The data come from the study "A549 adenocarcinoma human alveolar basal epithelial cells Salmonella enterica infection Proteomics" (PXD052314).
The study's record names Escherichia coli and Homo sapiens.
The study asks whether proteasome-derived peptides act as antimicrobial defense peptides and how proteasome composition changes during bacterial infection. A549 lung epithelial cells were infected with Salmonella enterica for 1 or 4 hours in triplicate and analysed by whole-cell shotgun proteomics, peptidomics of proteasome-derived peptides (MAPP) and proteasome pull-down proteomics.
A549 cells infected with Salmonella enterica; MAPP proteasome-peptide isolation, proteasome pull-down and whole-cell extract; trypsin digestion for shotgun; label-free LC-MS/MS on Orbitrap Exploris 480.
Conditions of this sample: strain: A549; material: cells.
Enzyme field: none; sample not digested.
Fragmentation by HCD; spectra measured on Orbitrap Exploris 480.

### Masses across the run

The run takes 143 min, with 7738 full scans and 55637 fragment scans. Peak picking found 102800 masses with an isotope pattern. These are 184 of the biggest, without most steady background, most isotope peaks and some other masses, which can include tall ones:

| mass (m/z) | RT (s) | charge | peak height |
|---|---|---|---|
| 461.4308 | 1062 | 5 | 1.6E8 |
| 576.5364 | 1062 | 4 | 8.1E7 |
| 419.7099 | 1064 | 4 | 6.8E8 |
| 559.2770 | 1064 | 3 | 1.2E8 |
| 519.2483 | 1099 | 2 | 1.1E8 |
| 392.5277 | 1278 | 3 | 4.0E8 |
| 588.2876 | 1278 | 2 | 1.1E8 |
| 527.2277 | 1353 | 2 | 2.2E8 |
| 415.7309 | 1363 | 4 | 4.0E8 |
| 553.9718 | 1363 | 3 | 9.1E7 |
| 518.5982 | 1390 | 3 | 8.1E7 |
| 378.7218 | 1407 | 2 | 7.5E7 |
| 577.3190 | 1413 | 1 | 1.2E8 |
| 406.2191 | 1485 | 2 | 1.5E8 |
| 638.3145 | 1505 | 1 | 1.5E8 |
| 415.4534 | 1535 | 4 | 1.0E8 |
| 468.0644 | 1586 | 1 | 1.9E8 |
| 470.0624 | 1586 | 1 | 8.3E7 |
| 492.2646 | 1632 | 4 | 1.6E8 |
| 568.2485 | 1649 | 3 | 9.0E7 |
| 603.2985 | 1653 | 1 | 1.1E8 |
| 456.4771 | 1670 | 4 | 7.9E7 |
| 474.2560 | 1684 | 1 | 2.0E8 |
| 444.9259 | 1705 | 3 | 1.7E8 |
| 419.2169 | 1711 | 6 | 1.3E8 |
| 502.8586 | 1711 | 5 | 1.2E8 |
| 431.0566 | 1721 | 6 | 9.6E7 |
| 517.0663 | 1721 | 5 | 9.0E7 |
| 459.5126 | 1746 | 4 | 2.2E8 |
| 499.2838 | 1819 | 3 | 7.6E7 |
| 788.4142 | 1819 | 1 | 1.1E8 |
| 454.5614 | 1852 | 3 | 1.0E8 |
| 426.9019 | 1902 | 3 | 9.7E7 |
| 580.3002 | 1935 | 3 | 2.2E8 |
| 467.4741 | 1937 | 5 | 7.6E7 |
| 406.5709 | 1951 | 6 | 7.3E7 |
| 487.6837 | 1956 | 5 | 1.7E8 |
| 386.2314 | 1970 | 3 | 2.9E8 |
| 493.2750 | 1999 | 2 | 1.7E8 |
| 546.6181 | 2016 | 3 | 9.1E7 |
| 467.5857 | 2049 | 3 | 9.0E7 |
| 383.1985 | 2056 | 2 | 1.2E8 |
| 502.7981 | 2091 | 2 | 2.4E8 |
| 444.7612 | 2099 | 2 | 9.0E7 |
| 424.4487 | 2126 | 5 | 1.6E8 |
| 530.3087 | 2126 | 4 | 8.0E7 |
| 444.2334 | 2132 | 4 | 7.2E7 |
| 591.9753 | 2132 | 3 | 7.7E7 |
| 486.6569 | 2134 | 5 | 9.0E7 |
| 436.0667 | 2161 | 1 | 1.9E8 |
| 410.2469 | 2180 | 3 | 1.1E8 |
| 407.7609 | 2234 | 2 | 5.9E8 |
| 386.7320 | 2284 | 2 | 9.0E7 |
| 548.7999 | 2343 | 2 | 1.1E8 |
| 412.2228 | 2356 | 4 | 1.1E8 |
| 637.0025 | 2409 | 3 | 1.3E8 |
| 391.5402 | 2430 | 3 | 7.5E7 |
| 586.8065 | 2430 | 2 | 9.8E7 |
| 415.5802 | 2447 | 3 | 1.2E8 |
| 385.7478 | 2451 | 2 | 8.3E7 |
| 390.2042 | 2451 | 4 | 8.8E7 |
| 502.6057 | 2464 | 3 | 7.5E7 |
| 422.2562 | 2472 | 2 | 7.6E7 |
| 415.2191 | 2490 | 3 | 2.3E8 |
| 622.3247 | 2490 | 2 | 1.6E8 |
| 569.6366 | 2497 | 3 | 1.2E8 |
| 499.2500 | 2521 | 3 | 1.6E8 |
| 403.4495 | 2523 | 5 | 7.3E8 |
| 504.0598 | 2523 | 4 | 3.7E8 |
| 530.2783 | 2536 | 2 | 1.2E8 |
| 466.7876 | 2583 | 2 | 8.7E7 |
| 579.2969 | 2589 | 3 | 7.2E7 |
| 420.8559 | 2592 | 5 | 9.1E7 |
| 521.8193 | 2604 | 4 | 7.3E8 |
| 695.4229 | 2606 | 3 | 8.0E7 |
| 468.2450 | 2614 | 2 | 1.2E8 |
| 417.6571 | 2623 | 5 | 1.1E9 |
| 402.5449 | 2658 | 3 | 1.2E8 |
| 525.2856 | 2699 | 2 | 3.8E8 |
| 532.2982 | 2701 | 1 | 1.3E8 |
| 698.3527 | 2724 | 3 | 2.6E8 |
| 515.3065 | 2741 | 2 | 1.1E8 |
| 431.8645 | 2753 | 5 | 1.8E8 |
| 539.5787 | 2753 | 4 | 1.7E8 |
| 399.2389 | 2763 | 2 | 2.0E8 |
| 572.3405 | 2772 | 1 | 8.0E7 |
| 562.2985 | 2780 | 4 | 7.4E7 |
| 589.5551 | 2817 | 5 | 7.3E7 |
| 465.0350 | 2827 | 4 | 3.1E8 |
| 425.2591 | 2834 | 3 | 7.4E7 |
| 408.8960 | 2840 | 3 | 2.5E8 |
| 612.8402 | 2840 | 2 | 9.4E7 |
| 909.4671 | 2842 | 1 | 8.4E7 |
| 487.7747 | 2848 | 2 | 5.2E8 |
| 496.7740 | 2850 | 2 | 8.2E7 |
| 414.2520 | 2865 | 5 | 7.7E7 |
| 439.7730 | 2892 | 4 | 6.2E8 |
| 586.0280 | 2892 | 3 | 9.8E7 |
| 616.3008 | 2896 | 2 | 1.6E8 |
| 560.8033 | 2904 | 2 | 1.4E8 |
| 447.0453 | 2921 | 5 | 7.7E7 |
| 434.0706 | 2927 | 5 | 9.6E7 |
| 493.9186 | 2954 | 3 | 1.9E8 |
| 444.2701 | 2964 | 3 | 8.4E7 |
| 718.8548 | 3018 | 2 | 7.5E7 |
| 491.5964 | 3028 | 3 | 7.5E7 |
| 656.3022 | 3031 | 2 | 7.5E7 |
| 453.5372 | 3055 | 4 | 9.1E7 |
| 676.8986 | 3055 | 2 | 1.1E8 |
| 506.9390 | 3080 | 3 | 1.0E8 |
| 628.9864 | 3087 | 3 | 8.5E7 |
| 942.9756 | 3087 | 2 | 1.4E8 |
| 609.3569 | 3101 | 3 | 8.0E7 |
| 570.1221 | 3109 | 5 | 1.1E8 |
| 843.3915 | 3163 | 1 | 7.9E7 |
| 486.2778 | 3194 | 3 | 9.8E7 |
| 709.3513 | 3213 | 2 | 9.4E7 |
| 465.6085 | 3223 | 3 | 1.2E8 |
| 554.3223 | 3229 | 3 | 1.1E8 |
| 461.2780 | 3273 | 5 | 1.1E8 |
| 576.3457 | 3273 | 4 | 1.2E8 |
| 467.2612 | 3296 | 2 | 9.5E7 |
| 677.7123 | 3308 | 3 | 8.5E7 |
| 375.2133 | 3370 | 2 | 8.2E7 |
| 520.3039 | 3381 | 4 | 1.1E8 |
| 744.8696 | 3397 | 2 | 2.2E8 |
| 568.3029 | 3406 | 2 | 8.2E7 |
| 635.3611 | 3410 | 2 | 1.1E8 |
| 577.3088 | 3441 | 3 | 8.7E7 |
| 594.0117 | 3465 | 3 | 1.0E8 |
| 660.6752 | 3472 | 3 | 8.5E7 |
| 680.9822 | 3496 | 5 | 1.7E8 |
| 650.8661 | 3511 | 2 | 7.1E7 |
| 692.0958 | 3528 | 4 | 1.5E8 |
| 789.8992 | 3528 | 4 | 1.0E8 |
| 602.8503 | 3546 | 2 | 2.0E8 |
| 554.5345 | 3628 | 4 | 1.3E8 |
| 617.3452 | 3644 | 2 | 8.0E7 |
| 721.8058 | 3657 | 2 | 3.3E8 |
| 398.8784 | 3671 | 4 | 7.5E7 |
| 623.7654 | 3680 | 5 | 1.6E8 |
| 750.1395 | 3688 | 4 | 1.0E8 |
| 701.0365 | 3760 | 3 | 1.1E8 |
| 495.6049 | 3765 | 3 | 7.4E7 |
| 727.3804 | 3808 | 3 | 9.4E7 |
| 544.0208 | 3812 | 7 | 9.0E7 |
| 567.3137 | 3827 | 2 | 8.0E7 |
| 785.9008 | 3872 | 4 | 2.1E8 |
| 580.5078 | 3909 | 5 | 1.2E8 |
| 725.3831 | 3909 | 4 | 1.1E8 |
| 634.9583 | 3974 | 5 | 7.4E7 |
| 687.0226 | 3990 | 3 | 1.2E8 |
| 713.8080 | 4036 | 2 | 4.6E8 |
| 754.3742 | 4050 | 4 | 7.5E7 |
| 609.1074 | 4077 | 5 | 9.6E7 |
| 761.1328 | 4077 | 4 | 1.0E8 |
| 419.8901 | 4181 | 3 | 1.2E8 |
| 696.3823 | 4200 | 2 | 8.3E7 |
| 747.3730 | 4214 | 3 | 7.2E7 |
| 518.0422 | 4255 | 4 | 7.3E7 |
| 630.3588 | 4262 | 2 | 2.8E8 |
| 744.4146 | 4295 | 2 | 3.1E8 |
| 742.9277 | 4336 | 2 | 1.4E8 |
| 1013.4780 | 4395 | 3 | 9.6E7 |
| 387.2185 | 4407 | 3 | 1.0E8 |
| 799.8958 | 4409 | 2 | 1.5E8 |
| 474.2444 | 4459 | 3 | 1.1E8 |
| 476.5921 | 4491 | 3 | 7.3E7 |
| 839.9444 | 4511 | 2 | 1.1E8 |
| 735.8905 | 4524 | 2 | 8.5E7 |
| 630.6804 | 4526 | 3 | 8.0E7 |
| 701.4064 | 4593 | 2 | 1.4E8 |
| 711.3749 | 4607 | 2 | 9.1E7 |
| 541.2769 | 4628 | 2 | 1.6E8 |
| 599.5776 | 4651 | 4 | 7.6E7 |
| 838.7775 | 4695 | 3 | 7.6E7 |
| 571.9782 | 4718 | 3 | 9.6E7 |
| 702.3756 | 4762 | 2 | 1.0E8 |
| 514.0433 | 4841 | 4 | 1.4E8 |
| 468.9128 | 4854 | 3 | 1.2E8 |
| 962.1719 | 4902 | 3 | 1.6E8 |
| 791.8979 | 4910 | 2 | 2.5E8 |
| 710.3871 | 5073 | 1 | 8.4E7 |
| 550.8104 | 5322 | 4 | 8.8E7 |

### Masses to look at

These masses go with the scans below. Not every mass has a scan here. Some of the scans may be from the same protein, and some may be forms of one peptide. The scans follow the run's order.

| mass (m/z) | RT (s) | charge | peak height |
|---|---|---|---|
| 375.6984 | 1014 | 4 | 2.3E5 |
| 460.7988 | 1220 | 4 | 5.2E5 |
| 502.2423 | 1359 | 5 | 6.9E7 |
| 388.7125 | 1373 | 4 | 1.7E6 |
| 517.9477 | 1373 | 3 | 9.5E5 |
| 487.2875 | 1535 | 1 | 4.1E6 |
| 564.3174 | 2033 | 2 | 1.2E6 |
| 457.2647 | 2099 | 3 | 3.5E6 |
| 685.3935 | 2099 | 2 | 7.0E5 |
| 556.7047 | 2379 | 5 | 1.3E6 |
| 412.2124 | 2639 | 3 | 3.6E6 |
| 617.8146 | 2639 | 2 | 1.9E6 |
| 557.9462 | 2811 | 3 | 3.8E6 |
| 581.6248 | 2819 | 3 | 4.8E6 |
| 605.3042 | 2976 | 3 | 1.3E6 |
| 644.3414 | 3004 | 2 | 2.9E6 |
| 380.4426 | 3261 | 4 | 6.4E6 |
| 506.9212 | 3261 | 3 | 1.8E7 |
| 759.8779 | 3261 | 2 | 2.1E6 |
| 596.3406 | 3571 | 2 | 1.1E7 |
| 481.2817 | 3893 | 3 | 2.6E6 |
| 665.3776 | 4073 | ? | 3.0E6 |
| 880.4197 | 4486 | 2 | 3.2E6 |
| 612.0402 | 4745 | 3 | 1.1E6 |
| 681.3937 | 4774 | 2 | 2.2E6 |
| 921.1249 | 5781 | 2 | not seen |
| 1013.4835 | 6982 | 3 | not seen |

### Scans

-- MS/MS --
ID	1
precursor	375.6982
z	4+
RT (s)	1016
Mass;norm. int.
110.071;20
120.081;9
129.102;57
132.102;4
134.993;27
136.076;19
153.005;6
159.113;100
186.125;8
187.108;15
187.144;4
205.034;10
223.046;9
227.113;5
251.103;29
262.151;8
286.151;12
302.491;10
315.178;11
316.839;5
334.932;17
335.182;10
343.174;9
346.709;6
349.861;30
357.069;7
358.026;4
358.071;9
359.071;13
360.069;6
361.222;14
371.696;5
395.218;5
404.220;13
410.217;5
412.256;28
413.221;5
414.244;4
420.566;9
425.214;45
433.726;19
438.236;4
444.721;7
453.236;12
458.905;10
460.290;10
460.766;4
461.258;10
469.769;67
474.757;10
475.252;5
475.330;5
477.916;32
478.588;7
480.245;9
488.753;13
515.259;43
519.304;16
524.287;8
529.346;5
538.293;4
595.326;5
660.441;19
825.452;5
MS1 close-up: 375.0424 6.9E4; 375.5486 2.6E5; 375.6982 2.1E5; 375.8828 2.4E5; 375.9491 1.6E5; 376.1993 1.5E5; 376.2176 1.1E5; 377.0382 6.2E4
Ion assignments:
y3 +SRY: 425.214
y4 +V: 524.287
y5 +A: 595.326
y7++ +RD: 433.726
y8++ +Y: 515.259
b2 +RE: 286.151
b3 +G: 343.174
b7++: 453.236
b7+++: 302.491
b8++ +A: 488.753
b9++ +V: 538.293
b7-NH3++: 444.721
b8-NH3++: 480.245
a3: 315.178
internal AVSR: 414.244
Imm-Y: 136.076
Match: REGKYRDAVSRY
Probability: 0.99

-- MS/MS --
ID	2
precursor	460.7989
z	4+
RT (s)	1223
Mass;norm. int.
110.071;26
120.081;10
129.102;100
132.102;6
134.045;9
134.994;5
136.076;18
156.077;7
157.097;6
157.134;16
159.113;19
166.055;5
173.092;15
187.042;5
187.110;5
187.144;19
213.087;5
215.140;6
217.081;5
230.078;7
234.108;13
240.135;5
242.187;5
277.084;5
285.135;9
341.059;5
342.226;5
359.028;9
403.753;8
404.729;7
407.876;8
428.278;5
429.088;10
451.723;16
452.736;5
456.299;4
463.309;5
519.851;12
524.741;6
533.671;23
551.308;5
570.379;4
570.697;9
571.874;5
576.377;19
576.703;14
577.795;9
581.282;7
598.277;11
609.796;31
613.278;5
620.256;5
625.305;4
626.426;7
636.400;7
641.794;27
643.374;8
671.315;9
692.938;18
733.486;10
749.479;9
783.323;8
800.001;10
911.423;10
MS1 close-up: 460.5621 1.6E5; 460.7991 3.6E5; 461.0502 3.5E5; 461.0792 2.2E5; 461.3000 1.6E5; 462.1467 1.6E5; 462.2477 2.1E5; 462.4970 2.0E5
Ion assignments:
y1 +D: 134.045
y9++: 571.874
y10++ +E: 636.400
y11++ +L: 692.938
y12++ +L: 749.479
y13++ +T: 800.001
y13+++: 533.671
y14+++ +K: 576.377
b2 +IK: 242.187
b12++: 733.486
precursor-H2O++++: 456.299
Match: IKTLLEKKKRVQLKD
Probability: 0.98

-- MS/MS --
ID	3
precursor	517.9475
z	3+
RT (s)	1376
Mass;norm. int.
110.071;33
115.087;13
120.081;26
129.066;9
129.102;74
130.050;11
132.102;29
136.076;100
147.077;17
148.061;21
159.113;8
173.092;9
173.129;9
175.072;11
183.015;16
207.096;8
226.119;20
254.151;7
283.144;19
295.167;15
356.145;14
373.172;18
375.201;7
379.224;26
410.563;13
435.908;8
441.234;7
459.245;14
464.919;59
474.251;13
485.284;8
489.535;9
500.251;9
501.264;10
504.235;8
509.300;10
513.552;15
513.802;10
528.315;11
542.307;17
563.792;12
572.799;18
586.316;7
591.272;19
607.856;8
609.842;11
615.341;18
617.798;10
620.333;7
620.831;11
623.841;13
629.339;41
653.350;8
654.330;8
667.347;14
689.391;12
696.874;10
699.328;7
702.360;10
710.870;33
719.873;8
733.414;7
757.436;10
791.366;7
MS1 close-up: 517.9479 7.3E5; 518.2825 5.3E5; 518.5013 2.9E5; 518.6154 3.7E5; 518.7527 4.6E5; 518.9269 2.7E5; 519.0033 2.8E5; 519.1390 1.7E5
Ion assignments:
y1 +L: 132.102
y2 +Y: 295.167
y9++: 607.856
y10++ +Y: 689.391
b2 +SS: 175.072
b9++: 572.799
b10++ +L: 629.339
b11++ +Y: 710.870
b8-NH3++: 500.251
b9-H2O++: 563.792
b10-H2O++: 620.333
b10-NH3++: 620.831
b11-NH3++: 702.360
a2: 147.077
Imm-H: 110.071
Imm-Y: 136.076
Match: SSYHRKEKQLYL
Probability: 0.90

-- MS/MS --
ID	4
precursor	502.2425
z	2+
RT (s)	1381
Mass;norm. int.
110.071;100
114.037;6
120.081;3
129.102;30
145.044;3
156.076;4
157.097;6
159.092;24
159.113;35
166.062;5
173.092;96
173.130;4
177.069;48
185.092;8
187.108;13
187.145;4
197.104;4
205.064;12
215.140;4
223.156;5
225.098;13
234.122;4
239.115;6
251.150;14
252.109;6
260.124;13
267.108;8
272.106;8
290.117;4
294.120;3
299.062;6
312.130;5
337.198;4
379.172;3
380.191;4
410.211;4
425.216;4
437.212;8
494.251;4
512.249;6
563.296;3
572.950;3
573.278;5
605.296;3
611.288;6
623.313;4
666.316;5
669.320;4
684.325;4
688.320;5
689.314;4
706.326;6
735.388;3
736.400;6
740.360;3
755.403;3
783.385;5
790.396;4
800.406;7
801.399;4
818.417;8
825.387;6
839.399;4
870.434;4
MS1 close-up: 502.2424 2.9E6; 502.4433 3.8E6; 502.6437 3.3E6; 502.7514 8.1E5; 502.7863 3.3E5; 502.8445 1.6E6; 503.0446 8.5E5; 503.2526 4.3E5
Ion assignments: no ion series assigned
Match: no reliable match

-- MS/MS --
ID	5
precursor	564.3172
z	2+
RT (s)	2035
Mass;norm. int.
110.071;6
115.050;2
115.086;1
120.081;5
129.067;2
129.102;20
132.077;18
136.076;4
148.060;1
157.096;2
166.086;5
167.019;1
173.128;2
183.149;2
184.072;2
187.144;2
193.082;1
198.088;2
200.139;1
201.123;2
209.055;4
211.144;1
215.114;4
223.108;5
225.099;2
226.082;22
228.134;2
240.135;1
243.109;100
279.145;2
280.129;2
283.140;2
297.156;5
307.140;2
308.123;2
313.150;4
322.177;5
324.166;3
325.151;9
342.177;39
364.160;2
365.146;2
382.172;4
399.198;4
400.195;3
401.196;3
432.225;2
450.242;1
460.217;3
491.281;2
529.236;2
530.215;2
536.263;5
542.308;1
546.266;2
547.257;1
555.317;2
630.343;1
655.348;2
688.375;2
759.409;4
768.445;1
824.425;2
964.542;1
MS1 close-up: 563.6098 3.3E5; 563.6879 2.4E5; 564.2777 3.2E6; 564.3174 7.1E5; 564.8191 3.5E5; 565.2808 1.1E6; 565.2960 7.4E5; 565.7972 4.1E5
Ion assignments:
y8: 688.375
y9 +A: 759.409
b7: 655.348
b8 +L: 768.445
b10++ +GR: 491.281
y2-H2O: 129.067
b10-NH3: 964.542
precursor-H2O++: 555.317
Match: (ac)-GLRAGGTLGRAG
Probability: 0.80

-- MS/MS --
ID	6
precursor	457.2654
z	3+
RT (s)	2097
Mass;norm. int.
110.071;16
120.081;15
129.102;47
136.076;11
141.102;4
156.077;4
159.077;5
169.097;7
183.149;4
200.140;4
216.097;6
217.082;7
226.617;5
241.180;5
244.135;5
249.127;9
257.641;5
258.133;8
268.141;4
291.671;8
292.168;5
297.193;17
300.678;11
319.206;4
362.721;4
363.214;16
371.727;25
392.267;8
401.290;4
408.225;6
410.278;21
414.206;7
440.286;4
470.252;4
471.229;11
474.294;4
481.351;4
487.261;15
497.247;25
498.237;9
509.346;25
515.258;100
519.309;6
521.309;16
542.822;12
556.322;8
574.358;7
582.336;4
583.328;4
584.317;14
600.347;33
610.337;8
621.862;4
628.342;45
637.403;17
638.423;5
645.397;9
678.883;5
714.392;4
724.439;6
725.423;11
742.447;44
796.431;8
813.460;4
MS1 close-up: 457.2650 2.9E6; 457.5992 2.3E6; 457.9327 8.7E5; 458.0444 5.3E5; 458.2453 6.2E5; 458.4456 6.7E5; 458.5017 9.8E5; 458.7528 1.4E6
Ion assignments:
y5: 574.358
y6 +A: 645.397
y7 +P: 742.447
y7++: 371.727
b3 +QRE: 414.206
b4 +T: 515.258
b4++: 258.133
b5 +I: 628.342
b7 +PA: 796.431
b9++ +KL: 519.309
y2-H2O: 216.097
y2-NH3: 217.082
y7-H2O: 724.439
y7-NH3: 725.423
y7-H2O++: 362.721
y7-NH3++: 363.214
b2-NH3: 268.141
b4-H2O: 497.247
b4-H2O++: 249.127
b5-H2O: 610.337
a4: 487.261
a5: 600.347
internal PA-CO: 141.102
internal PA: 169.097
internal AK: 200.140
internal PAK: 297.193
internal IPAK: 410.278
internal PAKLV: 509.346
internal PAKLVQ: 637.403
Match: QRETIPAKLVQS
Probability: 0.99

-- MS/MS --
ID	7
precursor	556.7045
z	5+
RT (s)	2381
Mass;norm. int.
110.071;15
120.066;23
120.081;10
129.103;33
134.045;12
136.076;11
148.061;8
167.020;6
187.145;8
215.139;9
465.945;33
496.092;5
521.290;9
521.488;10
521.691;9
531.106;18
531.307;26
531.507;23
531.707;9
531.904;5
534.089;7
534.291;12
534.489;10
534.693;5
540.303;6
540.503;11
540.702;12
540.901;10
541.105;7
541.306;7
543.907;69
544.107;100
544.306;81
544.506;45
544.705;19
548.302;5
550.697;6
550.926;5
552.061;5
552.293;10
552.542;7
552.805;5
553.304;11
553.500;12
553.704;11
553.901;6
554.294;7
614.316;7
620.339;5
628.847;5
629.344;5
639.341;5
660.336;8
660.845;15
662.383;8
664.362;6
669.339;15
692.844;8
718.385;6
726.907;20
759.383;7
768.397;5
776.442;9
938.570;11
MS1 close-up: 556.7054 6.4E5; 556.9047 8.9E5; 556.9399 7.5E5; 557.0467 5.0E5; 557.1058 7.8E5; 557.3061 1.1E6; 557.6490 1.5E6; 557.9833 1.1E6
Ion assignments: no ion series assigned
Match: unidentified

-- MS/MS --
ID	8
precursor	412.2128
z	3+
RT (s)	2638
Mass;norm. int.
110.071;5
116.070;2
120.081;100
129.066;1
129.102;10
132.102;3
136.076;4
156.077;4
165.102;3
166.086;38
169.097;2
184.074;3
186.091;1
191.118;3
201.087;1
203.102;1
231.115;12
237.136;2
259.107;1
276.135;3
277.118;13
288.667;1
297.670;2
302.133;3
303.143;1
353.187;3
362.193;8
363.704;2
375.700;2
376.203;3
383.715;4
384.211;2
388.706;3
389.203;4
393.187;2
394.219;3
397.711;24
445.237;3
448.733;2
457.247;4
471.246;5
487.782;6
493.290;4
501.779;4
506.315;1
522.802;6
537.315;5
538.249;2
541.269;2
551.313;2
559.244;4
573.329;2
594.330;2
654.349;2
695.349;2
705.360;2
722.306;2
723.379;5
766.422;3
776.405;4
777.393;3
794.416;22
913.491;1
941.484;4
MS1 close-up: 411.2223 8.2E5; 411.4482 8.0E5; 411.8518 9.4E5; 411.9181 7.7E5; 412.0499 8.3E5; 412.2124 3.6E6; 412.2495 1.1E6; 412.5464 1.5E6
Ion assignments:
y1 +F: 166.086
b3 +KQH: 394.219
b4 +V: 493.290
b5 +T: 594.330
b5++: 297.670
b6 +E: 723.379
b6++: 362.193
b7 +A: 794.416
b7++: 397.711
b8 +F: 941.484
b8++: 471.246
y2-H2O: 276.135
y2-NH3: 277.118
b2-H2O++: 120.081
b5-H2O++: 288.667
b6-H2O++: 353.187
b7-H2O: 776.405
b7-NH3: 777.393
b7-H2O++: 388.706
a7: 766.422
a8: 913.491
internal EA: 201.087
internal HV: 237.136
internal TEA: 302.133
Imm-H: 110.071
Match: KQHVTEAFQF
Probability: 0.99

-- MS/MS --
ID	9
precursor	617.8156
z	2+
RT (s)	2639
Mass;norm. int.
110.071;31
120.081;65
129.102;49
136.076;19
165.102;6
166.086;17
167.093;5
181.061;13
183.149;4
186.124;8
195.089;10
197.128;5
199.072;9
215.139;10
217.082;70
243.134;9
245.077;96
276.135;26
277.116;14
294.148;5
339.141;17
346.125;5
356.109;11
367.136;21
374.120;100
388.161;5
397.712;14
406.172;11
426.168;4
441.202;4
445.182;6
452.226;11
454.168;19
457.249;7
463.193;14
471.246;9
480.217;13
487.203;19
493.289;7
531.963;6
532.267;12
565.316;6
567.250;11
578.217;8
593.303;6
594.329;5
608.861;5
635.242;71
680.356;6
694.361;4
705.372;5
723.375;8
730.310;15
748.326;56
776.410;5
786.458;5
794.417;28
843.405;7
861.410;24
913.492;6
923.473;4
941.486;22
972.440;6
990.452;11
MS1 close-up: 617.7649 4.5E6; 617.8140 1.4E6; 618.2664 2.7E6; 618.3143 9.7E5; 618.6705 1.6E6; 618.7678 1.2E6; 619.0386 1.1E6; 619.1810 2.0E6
The same neutral mass as scan 8, in a different charge state and at about the same time. The peaks in common include that scan's b4, b6, b7, b7++, b8, b8++ and y1.
Ion assignments:
y1 +F: 166.086
y2 +Q: 294.148
b4: 493.289
b6 +TE: 723.375
b7 +A: 794.417
b7++: 397.712
b8 +F: 941.486
b8++: 471.246
y2-H2O: 276.135
y2-NH3: 277.116
b6-H2O: 705.372
b7-H2O: 776.410
b8-H2O: 923.473
a8: 913.492
Imm-H: 110.071
Imm-F: 120.081
Match: KQHVTEAFQF
Probability: 0.99
Apparently also in the isolation window: DEELLGDGHSY (2+, m/z 617.76): b2 245.077, b3 374.120, y3 406.172, y4 463.193, b4 487.203, y5 578.217, y6 635.242, y7 748.326, y8 861.410, y9 990.452

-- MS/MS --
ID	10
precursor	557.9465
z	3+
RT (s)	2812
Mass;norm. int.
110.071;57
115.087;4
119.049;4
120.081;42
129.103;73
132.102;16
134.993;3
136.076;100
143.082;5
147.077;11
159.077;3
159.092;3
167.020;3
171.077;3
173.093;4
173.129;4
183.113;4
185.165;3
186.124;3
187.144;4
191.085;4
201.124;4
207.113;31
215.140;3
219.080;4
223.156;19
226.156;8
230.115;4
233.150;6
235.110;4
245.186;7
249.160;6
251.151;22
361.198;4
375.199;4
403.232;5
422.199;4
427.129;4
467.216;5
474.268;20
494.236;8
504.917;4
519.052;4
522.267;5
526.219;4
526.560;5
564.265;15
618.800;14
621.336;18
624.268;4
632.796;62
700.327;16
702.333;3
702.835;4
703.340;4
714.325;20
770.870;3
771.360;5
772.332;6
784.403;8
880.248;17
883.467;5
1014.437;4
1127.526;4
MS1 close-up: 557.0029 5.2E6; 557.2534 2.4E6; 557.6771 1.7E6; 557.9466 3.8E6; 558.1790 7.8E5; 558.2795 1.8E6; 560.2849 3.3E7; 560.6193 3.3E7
Ion assignments:
y1 +L: 132.102
y2 +L: 245.186
b2 +HL: 251.151
b4 +QD: 494.236
b6 +YD: 772.332
b9 +QAR: 1127.526
b9++: 564.265
b10++ +H: 632.796
b11++ +Y: 714.325
b12++ +L: 770.870
y11-H2O++: 702.333
y11-NH3++: 702.835
b3-H2O: 361.198
a2: 223.156
Imm-H: 110.071
Imm-Y: 136.076
y11-NH3++ isotope: 703.340
Match: HLQDYDQARHYLL
Probability: 0.99

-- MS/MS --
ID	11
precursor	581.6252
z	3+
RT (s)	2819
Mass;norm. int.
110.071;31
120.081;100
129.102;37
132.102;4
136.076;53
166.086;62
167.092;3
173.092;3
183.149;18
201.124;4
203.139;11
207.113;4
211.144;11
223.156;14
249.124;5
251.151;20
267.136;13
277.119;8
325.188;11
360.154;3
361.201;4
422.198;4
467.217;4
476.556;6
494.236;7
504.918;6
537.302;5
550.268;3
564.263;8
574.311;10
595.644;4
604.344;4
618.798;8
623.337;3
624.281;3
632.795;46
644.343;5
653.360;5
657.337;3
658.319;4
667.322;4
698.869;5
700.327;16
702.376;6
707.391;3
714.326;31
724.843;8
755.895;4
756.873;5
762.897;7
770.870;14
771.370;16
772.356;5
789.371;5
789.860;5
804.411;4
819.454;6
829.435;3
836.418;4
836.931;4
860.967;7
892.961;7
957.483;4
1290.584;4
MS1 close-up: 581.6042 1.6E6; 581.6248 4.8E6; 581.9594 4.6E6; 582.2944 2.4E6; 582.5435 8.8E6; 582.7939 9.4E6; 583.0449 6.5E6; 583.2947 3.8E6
Relative to scan 10, the neutral mass is about 71.04 Da heavier. The peaks in common include scan 10's b2, b4, b9++, b10++, b11++ and b12++. Shifted by that mass: scan 10's y1 to 203.139 (y2 here).
Ion assignments:
y2 +LA: 203.139
b2 +HL: 251.151
b4 +QD: 494.236
b9++: 564.263
b10++ +H: 632.795
b11++ +Y: 714.326
b12++ +L: 770.870
b3-H2O: 361.201
b10-NH3++: 624.281
a2: 223.156
Imm-H: 110.071
Imm-Y: 136.076
b12++ isotope: 771.370
Match: HLQDYDQARHYLLA
Probability: 0.90

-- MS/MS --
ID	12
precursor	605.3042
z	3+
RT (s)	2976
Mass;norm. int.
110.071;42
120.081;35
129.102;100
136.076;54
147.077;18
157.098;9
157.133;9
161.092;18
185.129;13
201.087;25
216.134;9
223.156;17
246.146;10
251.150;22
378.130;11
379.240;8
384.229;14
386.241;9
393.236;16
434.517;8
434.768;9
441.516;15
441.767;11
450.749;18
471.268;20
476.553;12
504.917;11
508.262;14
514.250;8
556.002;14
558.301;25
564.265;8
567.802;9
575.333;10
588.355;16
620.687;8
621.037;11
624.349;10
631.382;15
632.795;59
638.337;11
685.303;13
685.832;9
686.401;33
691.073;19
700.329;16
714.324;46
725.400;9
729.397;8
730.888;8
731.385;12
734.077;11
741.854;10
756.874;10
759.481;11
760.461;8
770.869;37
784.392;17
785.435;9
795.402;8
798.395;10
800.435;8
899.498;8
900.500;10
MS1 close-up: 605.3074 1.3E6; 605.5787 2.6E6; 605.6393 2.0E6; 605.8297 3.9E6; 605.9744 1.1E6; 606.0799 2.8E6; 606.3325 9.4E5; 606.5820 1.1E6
Relative to scan 11, the neutral mass is about 71.04 Da heavier. Shared peaks include that scan's b2, b9++, b10++, b11++ and b12++.
Ion assignments:
y2 +AA: 161.092
b2 +HL: 251.150
b9++: 564.265
b10++ +H: 632.795
b11++ +Y: 714.324
b12++ +L: 770.869
a2: 223.156
Imm-H: 110.071
Imm-Y: 136.076
Match: HLQDYDQARHYLLAA
Probability: 0.90

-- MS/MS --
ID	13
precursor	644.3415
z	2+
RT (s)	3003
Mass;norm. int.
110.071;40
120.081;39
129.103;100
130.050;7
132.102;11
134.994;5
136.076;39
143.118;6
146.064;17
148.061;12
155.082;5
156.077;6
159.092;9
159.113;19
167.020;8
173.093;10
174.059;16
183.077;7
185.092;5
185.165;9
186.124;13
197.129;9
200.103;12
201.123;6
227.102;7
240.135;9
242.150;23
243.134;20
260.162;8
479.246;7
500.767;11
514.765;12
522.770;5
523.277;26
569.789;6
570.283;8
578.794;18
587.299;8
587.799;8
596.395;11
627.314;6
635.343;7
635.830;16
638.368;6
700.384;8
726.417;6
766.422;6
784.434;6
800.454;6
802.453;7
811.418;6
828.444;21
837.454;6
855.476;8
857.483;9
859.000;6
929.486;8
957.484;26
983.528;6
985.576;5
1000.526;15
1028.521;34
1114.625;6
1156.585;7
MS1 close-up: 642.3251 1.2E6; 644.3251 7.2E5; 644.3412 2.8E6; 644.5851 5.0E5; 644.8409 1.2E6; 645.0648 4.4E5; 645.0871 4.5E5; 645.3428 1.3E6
Ion assignments:
y1 +L: 132.102
y2 +Q: 260.162
y7: 857.483
y8 +K: 985.576
y9 +E: 1114.625
b1 +(ac)-M: 174.059
b4 +EKR: 587.299
b5 +L: 700.384
b6 +Q: 828.444
b7 +E: 957.484
b7++: 479.246
b8 +A: 1028.521
b8++: 514.765
b9 +Q: 1156.585
b9++: 578.794
y2-H2O: 242.150
y2-NH3: 243.134
y5-H2O: 570.283
b6-NH3: 811.418
b9-H2O++: 569.789
a1: 146.064
a7: 929.486
a8: 1000.526
precursor-NH3++: 635.830
Match: (ac)-MEKRLQEAQL
Probability: 0.99

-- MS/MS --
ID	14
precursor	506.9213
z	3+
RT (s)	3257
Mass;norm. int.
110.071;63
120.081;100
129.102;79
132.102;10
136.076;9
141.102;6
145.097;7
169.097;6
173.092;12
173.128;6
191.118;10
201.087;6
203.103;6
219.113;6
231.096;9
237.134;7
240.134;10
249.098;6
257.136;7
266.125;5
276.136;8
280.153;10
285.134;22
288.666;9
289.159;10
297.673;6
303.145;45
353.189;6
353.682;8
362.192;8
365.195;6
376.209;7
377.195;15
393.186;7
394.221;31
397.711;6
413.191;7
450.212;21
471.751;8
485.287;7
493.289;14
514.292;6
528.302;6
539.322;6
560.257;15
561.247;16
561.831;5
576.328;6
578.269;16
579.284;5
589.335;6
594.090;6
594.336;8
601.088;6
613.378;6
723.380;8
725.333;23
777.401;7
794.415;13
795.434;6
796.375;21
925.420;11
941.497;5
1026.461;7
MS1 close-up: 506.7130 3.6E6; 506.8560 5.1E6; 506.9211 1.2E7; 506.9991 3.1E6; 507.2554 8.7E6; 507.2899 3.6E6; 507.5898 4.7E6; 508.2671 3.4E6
Against scan 9, the neutral mass is about 284.13 Da heavier. Shared peaks include scan 9's b4, b6, b7, b7++ and b8. Moved by the same mass: scan 9's y1 to 450.212 (y3 here), y2 to 578.269 (y4 here).
Ion assignments:
y2 +HF: 303.145
y3 +F: 450.212
y4 +Q: 578.269
y5 +F: 725.333
y6 +A: 796.375
y7 +E: 925.420
y8 +T: 1026.461
b3 +KQH: 394.221
b4 +V: 493.289
b5 +T: 594.336
b5++: 297.673
b6 +E: 723.380
b6++: 362.192
b7 +A: 794.415
b7++: 397.711
b8 +F: 941.497
y2-H2O: 285.134
y4-H2O: 560.257
y4-NH3: 561.247
b2-NH3: 240.134
b2-H2O++: 120.081
b3-H2O: 376.209
b3-NH3: 377.195
b5-H2O: 576.328
b5-H2O++: 288.666
b5-NH3++: 289.159
b6-H2O++: 353.189
b6-NH3++: 353.682
b7-NH3: 777.401
internal EA-CO: 173.092
internal AF-CO: 191.118
internal EA: 201.087
internal TE-CO: 203.103
internal AF: 219.113
internal TE: 231.096
internal HV: 237.134
internal QH: 266.125
internal FQ: 276.136
internal QHV: 365.195
internal QFH: 413.191
Imm-H: 110.071
Match: KQHVTEAFQFHF
Probability: 0.99

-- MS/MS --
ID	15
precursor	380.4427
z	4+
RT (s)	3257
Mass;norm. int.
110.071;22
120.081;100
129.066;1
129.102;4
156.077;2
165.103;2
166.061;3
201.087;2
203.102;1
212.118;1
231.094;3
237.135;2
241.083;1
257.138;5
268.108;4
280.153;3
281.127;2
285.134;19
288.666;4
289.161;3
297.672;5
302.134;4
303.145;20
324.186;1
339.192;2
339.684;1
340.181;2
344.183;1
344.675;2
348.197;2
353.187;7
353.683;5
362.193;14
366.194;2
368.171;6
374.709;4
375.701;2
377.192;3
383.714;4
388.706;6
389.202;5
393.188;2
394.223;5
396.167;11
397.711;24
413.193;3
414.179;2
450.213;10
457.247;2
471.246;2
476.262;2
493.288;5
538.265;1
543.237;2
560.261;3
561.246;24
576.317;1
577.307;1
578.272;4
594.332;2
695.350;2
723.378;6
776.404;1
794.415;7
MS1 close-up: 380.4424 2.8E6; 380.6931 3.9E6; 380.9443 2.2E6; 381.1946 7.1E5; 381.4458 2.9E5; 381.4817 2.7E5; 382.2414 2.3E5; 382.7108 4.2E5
The same neutral mass as scan 14, in a different charge state and at about the same time. Shared peaks include that scan's b5++, b6, b6++, b7, b7++, y2, y3 and y4.
Ion assignments:
y2 +HF: 303.145
y3 +F: 450.213
y4 +Q: 578.272
b3 +KQH: 394.223
b4 +V: 493.288
b4+++: 165.103
b5 +T: 594.332
b5++: 297.672
b6 +E: 723.378
b6++: 362.193
b7 +A: 794.415
b7++: 397.711
b8++ +F: 471.246
y2-H2O: 285.134
y4-H2O: 560.261
y4-NH3: 561.246
y4-NH3++: 281.127
b2-H2O++: 120.081
b3-NH3: 377.192
b4-NH3: 476.262
b5-NH3: 577.307
b5-H2O++: 288.666
b5-NH3++: 289.161
b6-H2O++: 353.187
b6-NH3++: 353.683
b7-H2O: 776.404
b7-H2O++: 388.706
b7-NH3++: 389.202
internal EA: 201.087
internal HV: 237.135
internal TEA: 302.134
internal QFH: 413.193
Imm-H: 110.071
Match: KQHVTEAFQFHF
Probability: 0.99

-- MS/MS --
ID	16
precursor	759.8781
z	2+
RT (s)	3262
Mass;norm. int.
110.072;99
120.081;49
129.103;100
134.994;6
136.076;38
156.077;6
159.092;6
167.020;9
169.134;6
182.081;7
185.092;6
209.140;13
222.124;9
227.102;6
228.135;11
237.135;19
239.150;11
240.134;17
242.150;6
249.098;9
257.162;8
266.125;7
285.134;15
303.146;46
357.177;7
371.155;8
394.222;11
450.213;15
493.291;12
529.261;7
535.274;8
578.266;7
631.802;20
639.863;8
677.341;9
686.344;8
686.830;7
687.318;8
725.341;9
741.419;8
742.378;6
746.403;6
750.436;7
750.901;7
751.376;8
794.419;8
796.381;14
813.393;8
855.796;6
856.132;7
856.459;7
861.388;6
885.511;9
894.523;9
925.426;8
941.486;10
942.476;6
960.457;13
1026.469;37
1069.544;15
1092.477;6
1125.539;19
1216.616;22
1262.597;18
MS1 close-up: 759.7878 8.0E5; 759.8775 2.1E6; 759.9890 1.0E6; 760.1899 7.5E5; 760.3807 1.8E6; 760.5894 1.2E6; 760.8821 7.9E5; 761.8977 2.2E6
The same neutral mass as scan 15, in a different charge state and at about the same time. Recurring here: that scan's b3, b4, b7, y2 and y3.
Ion assignments:
y2 +HF: 303.146
y3 +F: 450.213
y5 +FQ: 725.341
y6 +A: 796.381
y7 +E: 925.426
y8 +T: 1026.469
y9 +V: 1125.539
y10 +H: 1262.597
y10++: 631.802
b2 +KQ: 257.162
b3 +H: 394.222
b4 +V: 493.291
b7 +TEA: 794.419
b8 +F: 941.486
b9 +Q: 1069.544
b9++: 535.274
b10 +F: 1216.616
b11++ +H: 677.341
y2-H2O: 285.134
y11-H2O++: 686.830
y11-NH3++: 687.318
b2-H2O: 239.150
b2-NH3: 240.134
internal HV-CO: 209.140
internal HV: 237.135
internal QH: 266.125
Imm-H: 110.072
Imm-F: 120.081
Match: KQHVTEAFQFHF
Probability: 0.99

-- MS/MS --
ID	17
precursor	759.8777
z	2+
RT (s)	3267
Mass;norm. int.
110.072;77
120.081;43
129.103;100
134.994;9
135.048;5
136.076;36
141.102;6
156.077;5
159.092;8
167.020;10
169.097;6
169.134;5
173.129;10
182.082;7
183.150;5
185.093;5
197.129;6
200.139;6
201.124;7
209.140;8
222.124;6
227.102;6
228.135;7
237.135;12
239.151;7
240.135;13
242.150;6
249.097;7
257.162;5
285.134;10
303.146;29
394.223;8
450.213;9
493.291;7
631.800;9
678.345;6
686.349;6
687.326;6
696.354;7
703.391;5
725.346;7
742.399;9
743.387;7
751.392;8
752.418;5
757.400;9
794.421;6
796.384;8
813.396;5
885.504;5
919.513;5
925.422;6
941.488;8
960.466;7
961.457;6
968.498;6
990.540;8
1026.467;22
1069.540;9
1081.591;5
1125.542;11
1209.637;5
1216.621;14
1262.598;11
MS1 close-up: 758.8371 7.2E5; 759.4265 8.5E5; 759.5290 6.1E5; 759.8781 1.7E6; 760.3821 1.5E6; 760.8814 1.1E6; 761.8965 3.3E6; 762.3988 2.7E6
Same precursor as scan 16 and at about the same time. Shared peaks include scan 16's y3, y5, y6, y7, y8, y9, y10 and y10++.
Ion assignments:
y2 +HF: 303.146
y3 +F: 450.213
y5 +FQ: 725.346
y6 +A: 796.384
y7 +E: 925.422
y8 +T: 1026.467
y9 +V: 1125.542
y10 +H: 1262.598
y10++: 631.800
b2 +KQ: 257.162
b3 +H: 394.223
b4 +V: 493.291
b7 +TEA: 794.421
b8 +F: 941.488
b9 +Q: 1069.540
b10 +F: 1216.621
y2-H2O: 285.134
y11-NH3++: 687.326
b2-H2O: 239.151
b2-NH3: 240.135
internal VT-CO: 173.129
internal VT: 201.124
internal HV-CO: 209.140
internal HV: 237.135
Imm-H: 110.072
Imm-F: 120.081
Match: KQHVTEAFQFHF
Probability: 0.99

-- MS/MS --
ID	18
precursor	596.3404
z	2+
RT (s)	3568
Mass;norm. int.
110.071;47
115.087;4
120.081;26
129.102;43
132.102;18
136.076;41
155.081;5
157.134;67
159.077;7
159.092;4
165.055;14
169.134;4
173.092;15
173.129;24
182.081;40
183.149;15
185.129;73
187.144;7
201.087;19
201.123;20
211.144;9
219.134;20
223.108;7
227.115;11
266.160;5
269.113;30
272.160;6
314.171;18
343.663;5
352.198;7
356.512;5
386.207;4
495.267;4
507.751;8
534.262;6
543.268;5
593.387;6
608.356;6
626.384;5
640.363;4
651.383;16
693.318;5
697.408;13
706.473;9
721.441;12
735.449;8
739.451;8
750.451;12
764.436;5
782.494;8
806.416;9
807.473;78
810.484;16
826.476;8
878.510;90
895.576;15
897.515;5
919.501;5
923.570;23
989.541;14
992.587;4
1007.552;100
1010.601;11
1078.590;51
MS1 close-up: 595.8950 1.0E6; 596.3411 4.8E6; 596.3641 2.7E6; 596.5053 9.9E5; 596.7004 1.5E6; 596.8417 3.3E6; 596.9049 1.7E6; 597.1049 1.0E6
Ion assignments:
y1 +Y: 182.081
y2 +S: 269.113
y5 +RLL: 651.383
y6 +V: 750.451
y7 +G: 807.473
y8 +A: 878.510
y9 +E: 1007.552
y10 +A: 1078.590
b2 +LA: 185.129
b3 +E: 314.171
b8: 810.484
b9 +L: 923.570
b10 +S: 1010.601
y9-H2O: 989.541
b10-H2O: 992.587
a2: 157.134
a8: 782.494
a9: 895.576
internal AE-CO: 173.092
internal LS-CO: 173.129
internal AE: 201.087
internal LS: 201.123
Imm-Y: 136.076
Match: LAEAGVRLLSY
Probability: 0.99

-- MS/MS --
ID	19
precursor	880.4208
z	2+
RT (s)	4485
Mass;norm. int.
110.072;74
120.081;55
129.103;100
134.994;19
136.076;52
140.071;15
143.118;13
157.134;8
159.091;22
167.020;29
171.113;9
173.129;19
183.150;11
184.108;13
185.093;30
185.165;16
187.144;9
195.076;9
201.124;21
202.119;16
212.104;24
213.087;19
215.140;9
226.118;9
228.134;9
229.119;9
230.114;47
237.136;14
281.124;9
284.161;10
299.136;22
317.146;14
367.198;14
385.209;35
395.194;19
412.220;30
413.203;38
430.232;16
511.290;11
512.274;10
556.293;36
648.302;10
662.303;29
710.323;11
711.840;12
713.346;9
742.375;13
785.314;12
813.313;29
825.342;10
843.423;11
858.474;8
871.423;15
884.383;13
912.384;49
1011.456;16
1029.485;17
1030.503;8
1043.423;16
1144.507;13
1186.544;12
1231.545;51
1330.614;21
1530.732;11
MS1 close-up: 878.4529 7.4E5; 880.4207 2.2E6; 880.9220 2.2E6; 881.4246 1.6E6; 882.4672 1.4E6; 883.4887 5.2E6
Ion assignments:
y5: 556.293
y6 +W: 742.375
y7 +T: 843.423
y9 +GE: 1029.485
y10 +D: 1144.507
y11 +S: 1231.545
y12 +V: 1330.614
y14 +SL: 1530.732
b2 +QT: 230.114
b3 +S: 317.146
b4 +L: 430.232
y2-H2O: 171.113
b2-H2O: 212.104
b2-NH3: 213.087
b3-H2O: 299.136
b4-H2O: 412.220
b4-NH3: 413.203
b5-H2O: 511.290
b5-NH3: 512.274
b7-H2O: 713.346
b11-H2O: 1186.544
b12-H2O++: 662.303
b13-H2O++: 711.840
a2: 202.119
precursor-H2O++: 871.423
internal SL-CO: 173.129
internal SL: 201.124
internal HV: 237.136
Imm-H: 110.072
Imm-W: 159.091
Match: QTSLVSDGETWHVMGI
Probability: 0.99

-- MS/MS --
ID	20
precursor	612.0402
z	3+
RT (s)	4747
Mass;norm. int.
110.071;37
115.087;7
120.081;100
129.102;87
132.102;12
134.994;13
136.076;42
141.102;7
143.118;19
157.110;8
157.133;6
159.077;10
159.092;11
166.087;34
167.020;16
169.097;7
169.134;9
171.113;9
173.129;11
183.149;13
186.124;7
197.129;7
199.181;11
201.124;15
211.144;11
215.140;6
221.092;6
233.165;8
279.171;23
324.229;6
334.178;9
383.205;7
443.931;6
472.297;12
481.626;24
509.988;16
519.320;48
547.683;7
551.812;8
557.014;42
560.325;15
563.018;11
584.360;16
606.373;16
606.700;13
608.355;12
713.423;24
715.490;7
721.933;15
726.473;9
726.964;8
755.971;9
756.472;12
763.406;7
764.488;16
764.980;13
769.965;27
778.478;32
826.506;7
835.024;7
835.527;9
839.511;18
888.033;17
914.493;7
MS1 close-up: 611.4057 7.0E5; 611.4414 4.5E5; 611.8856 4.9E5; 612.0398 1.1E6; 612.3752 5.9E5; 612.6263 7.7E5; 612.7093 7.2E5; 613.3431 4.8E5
Ion assignments:
y1 +F: 166.087
y2 +L: 279.171
y14++: 839.511
b3 +RPE: 383.205
b9++: 560.325
b12++ +LPL: 721.933
b13++ +L: 778.478
b14++ +L: 835.024
b9-NH3++: 551.812
b10-NH3++: 608.355
b12-NH3++: 713.423
b13-NH3++: 769.965
b14-NH3++: 826.506
internal LPL: 324.229
Imm-F: 120.081
b14++ isotope: 835.527
Match: RPEVPLRRDLPLLLF
Probability: 0.90

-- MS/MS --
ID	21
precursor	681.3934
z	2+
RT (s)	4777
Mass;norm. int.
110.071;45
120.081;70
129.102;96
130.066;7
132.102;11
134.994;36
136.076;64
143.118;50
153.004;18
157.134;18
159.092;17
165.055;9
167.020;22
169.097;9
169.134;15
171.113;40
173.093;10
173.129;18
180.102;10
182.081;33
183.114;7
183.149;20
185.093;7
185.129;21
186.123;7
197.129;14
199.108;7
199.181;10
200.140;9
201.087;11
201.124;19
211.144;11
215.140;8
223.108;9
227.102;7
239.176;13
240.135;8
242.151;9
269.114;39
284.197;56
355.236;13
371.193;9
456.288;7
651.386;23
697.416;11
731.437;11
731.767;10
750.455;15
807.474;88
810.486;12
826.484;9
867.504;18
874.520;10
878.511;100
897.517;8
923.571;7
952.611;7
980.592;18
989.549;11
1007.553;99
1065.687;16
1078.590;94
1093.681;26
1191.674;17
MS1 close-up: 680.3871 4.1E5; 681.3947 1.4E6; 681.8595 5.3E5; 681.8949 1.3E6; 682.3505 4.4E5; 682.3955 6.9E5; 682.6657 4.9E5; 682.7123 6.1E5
Compared with scan 18, the neutral mass is about 170.11 Da heavier. Recurring here: that scan's y1, y2, y5, y6, y7, y8, y9 and y10. Moved by the same mass: that scan's b2 to 355.236 (b4 here), b8 to 980.592 (b10 here), b9 to 1093.681 (b11 here).
Ion assignments:
y1 +Y: 182.081
y2 +S: 269.114
y5 +RLL: 651.386
y6 +V: 750.455
y7 +G: 807.474
y8 +A: 878.511
y9 +E: 1007.553
y10 +A: 1078.590
y11 +L: 1191.674
b2 +GL: 171.113
b3 +L: 284.197
b4 +A: 355.236
b9: 867.504
b10 +L: 980.592
b11 +L: 1093.681
y9-H2O: 989.549
a2: 143.118
a11: 1065.687
internal LA-CO: 157.134
internal AE-CO: 173.093
internal LS-CO: 173.129
internal LS-H2O: 183.114
internal LA: 185.129
internal AE: 201.087
internal LS: 201.124
Imm-Y: 136.076
Match: GLLAEAGVRLLSY
Probability: 0.99

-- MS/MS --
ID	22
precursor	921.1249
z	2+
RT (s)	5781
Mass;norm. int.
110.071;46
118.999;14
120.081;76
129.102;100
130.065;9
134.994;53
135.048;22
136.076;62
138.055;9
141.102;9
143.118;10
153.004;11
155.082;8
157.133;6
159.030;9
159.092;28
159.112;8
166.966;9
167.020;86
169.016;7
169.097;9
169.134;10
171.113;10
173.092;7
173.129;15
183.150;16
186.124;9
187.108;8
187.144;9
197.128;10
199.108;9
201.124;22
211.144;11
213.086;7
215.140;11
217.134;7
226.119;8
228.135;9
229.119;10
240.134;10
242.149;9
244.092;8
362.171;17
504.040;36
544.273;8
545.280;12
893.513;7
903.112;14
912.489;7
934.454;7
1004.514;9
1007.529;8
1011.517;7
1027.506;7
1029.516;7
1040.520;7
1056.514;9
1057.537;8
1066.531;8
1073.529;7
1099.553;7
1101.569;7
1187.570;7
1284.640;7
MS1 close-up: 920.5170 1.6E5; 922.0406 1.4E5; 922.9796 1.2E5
Ion assignments: no ion series assigned
Match: none found

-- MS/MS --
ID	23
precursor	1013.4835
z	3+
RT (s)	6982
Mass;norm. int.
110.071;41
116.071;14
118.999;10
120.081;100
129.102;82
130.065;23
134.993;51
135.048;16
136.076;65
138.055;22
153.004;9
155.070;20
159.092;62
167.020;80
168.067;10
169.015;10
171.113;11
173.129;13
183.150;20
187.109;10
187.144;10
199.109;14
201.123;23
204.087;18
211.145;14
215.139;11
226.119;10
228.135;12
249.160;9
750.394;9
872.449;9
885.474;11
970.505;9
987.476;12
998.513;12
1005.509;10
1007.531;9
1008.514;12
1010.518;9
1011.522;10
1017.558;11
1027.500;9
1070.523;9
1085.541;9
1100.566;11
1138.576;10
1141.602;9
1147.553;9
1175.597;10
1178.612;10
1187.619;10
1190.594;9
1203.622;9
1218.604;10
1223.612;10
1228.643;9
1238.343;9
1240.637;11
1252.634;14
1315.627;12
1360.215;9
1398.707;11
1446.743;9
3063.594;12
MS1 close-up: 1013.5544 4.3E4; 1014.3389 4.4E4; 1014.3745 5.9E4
Ion assignments: no ion series assigned
Match: no reliable match

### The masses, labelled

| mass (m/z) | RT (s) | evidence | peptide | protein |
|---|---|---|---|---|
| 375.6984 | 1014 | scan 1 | REGKYRDAVSRY | TTC9C |
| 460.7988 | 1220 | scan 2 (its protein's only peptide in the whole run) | IKTLLEKKKRVQLKD | EIF4G2 (rests on one peptide) |
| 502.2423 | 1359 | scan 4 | unknown | - |
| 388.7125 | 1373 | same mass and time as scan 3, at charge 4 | SSYHRKEKQLYL | TTC9C |
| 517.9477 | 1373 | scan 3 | SSYHRKEKQLYL | TTC9C |
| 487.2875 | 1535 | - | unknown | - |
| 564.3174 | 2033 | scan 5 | (ac)-GLRAGGTLGRAG (uncertain) | SRXN1, if the peptide is right |
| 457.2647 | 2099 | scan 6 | QRETIPAKLVQS | SRXN1 |
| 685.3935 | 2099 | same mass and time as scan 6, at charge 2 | QRETIPAKLVQS | SRXN1 |
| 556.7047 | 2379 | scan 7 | unknown | - |
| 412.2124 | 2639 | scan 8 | KQHVTEAFQF | PHGDH |
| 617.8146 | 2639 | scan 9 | KQHVTEAFQF | PHGDH |
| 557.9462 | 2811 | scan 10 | HLQDYDQARHYLL | TTC9C |
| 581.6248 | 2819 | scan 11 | HLQDYDQARHYLLA | TTC9C |
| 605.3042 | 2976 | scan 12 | HLQDYDQARHYLLAA | TTC9C |
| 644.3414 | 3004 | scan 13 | (ac)-MEKRLQEAQL | TTC9C |
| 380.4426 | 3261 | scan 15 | KQHVTEAFQFHF | PHGDH |
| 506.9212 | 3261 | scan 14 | KQHVTEAFQFHF | PHGDH |
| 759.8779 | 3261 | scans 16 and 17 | KQHVTEAFQFHF | PHGDH |
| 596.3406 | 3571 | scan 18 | LAEAGVRLLSY | PHGDH |
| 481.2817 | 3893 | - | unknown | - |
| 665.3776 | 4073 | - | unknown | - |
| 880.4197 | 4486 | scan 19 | QTSLVSDGETWHVMGI | PHGDH |
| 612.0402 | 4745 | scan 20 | RPEVPLRRDLPLLLF | PHGDH |
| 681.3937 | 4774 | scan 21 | GLLAEAGVRLLSY | PHGDH |
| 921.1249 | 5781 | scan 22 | unknown | - |
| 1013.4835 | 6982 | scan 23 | unknown | - |

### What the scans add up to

- Scans 1, 3, 10, 11, 12 and 13: 6 peptides of Tetratricopeptide repeat protein 9C (TTC9C, Q8N5M4). These scans cover residues 1-10, 20-31, 120-134 and 156-167 of its 171 residues.
- Scans 8, 9, 14, 15, 16, 17, 18, 19, 20 and 21: 6 peptides of D-3-phosphoglycerate dehydrogenase (PHGDH, O43175). These scans cover residues 454-468, 483-511 and 522-533 of its 533 residues.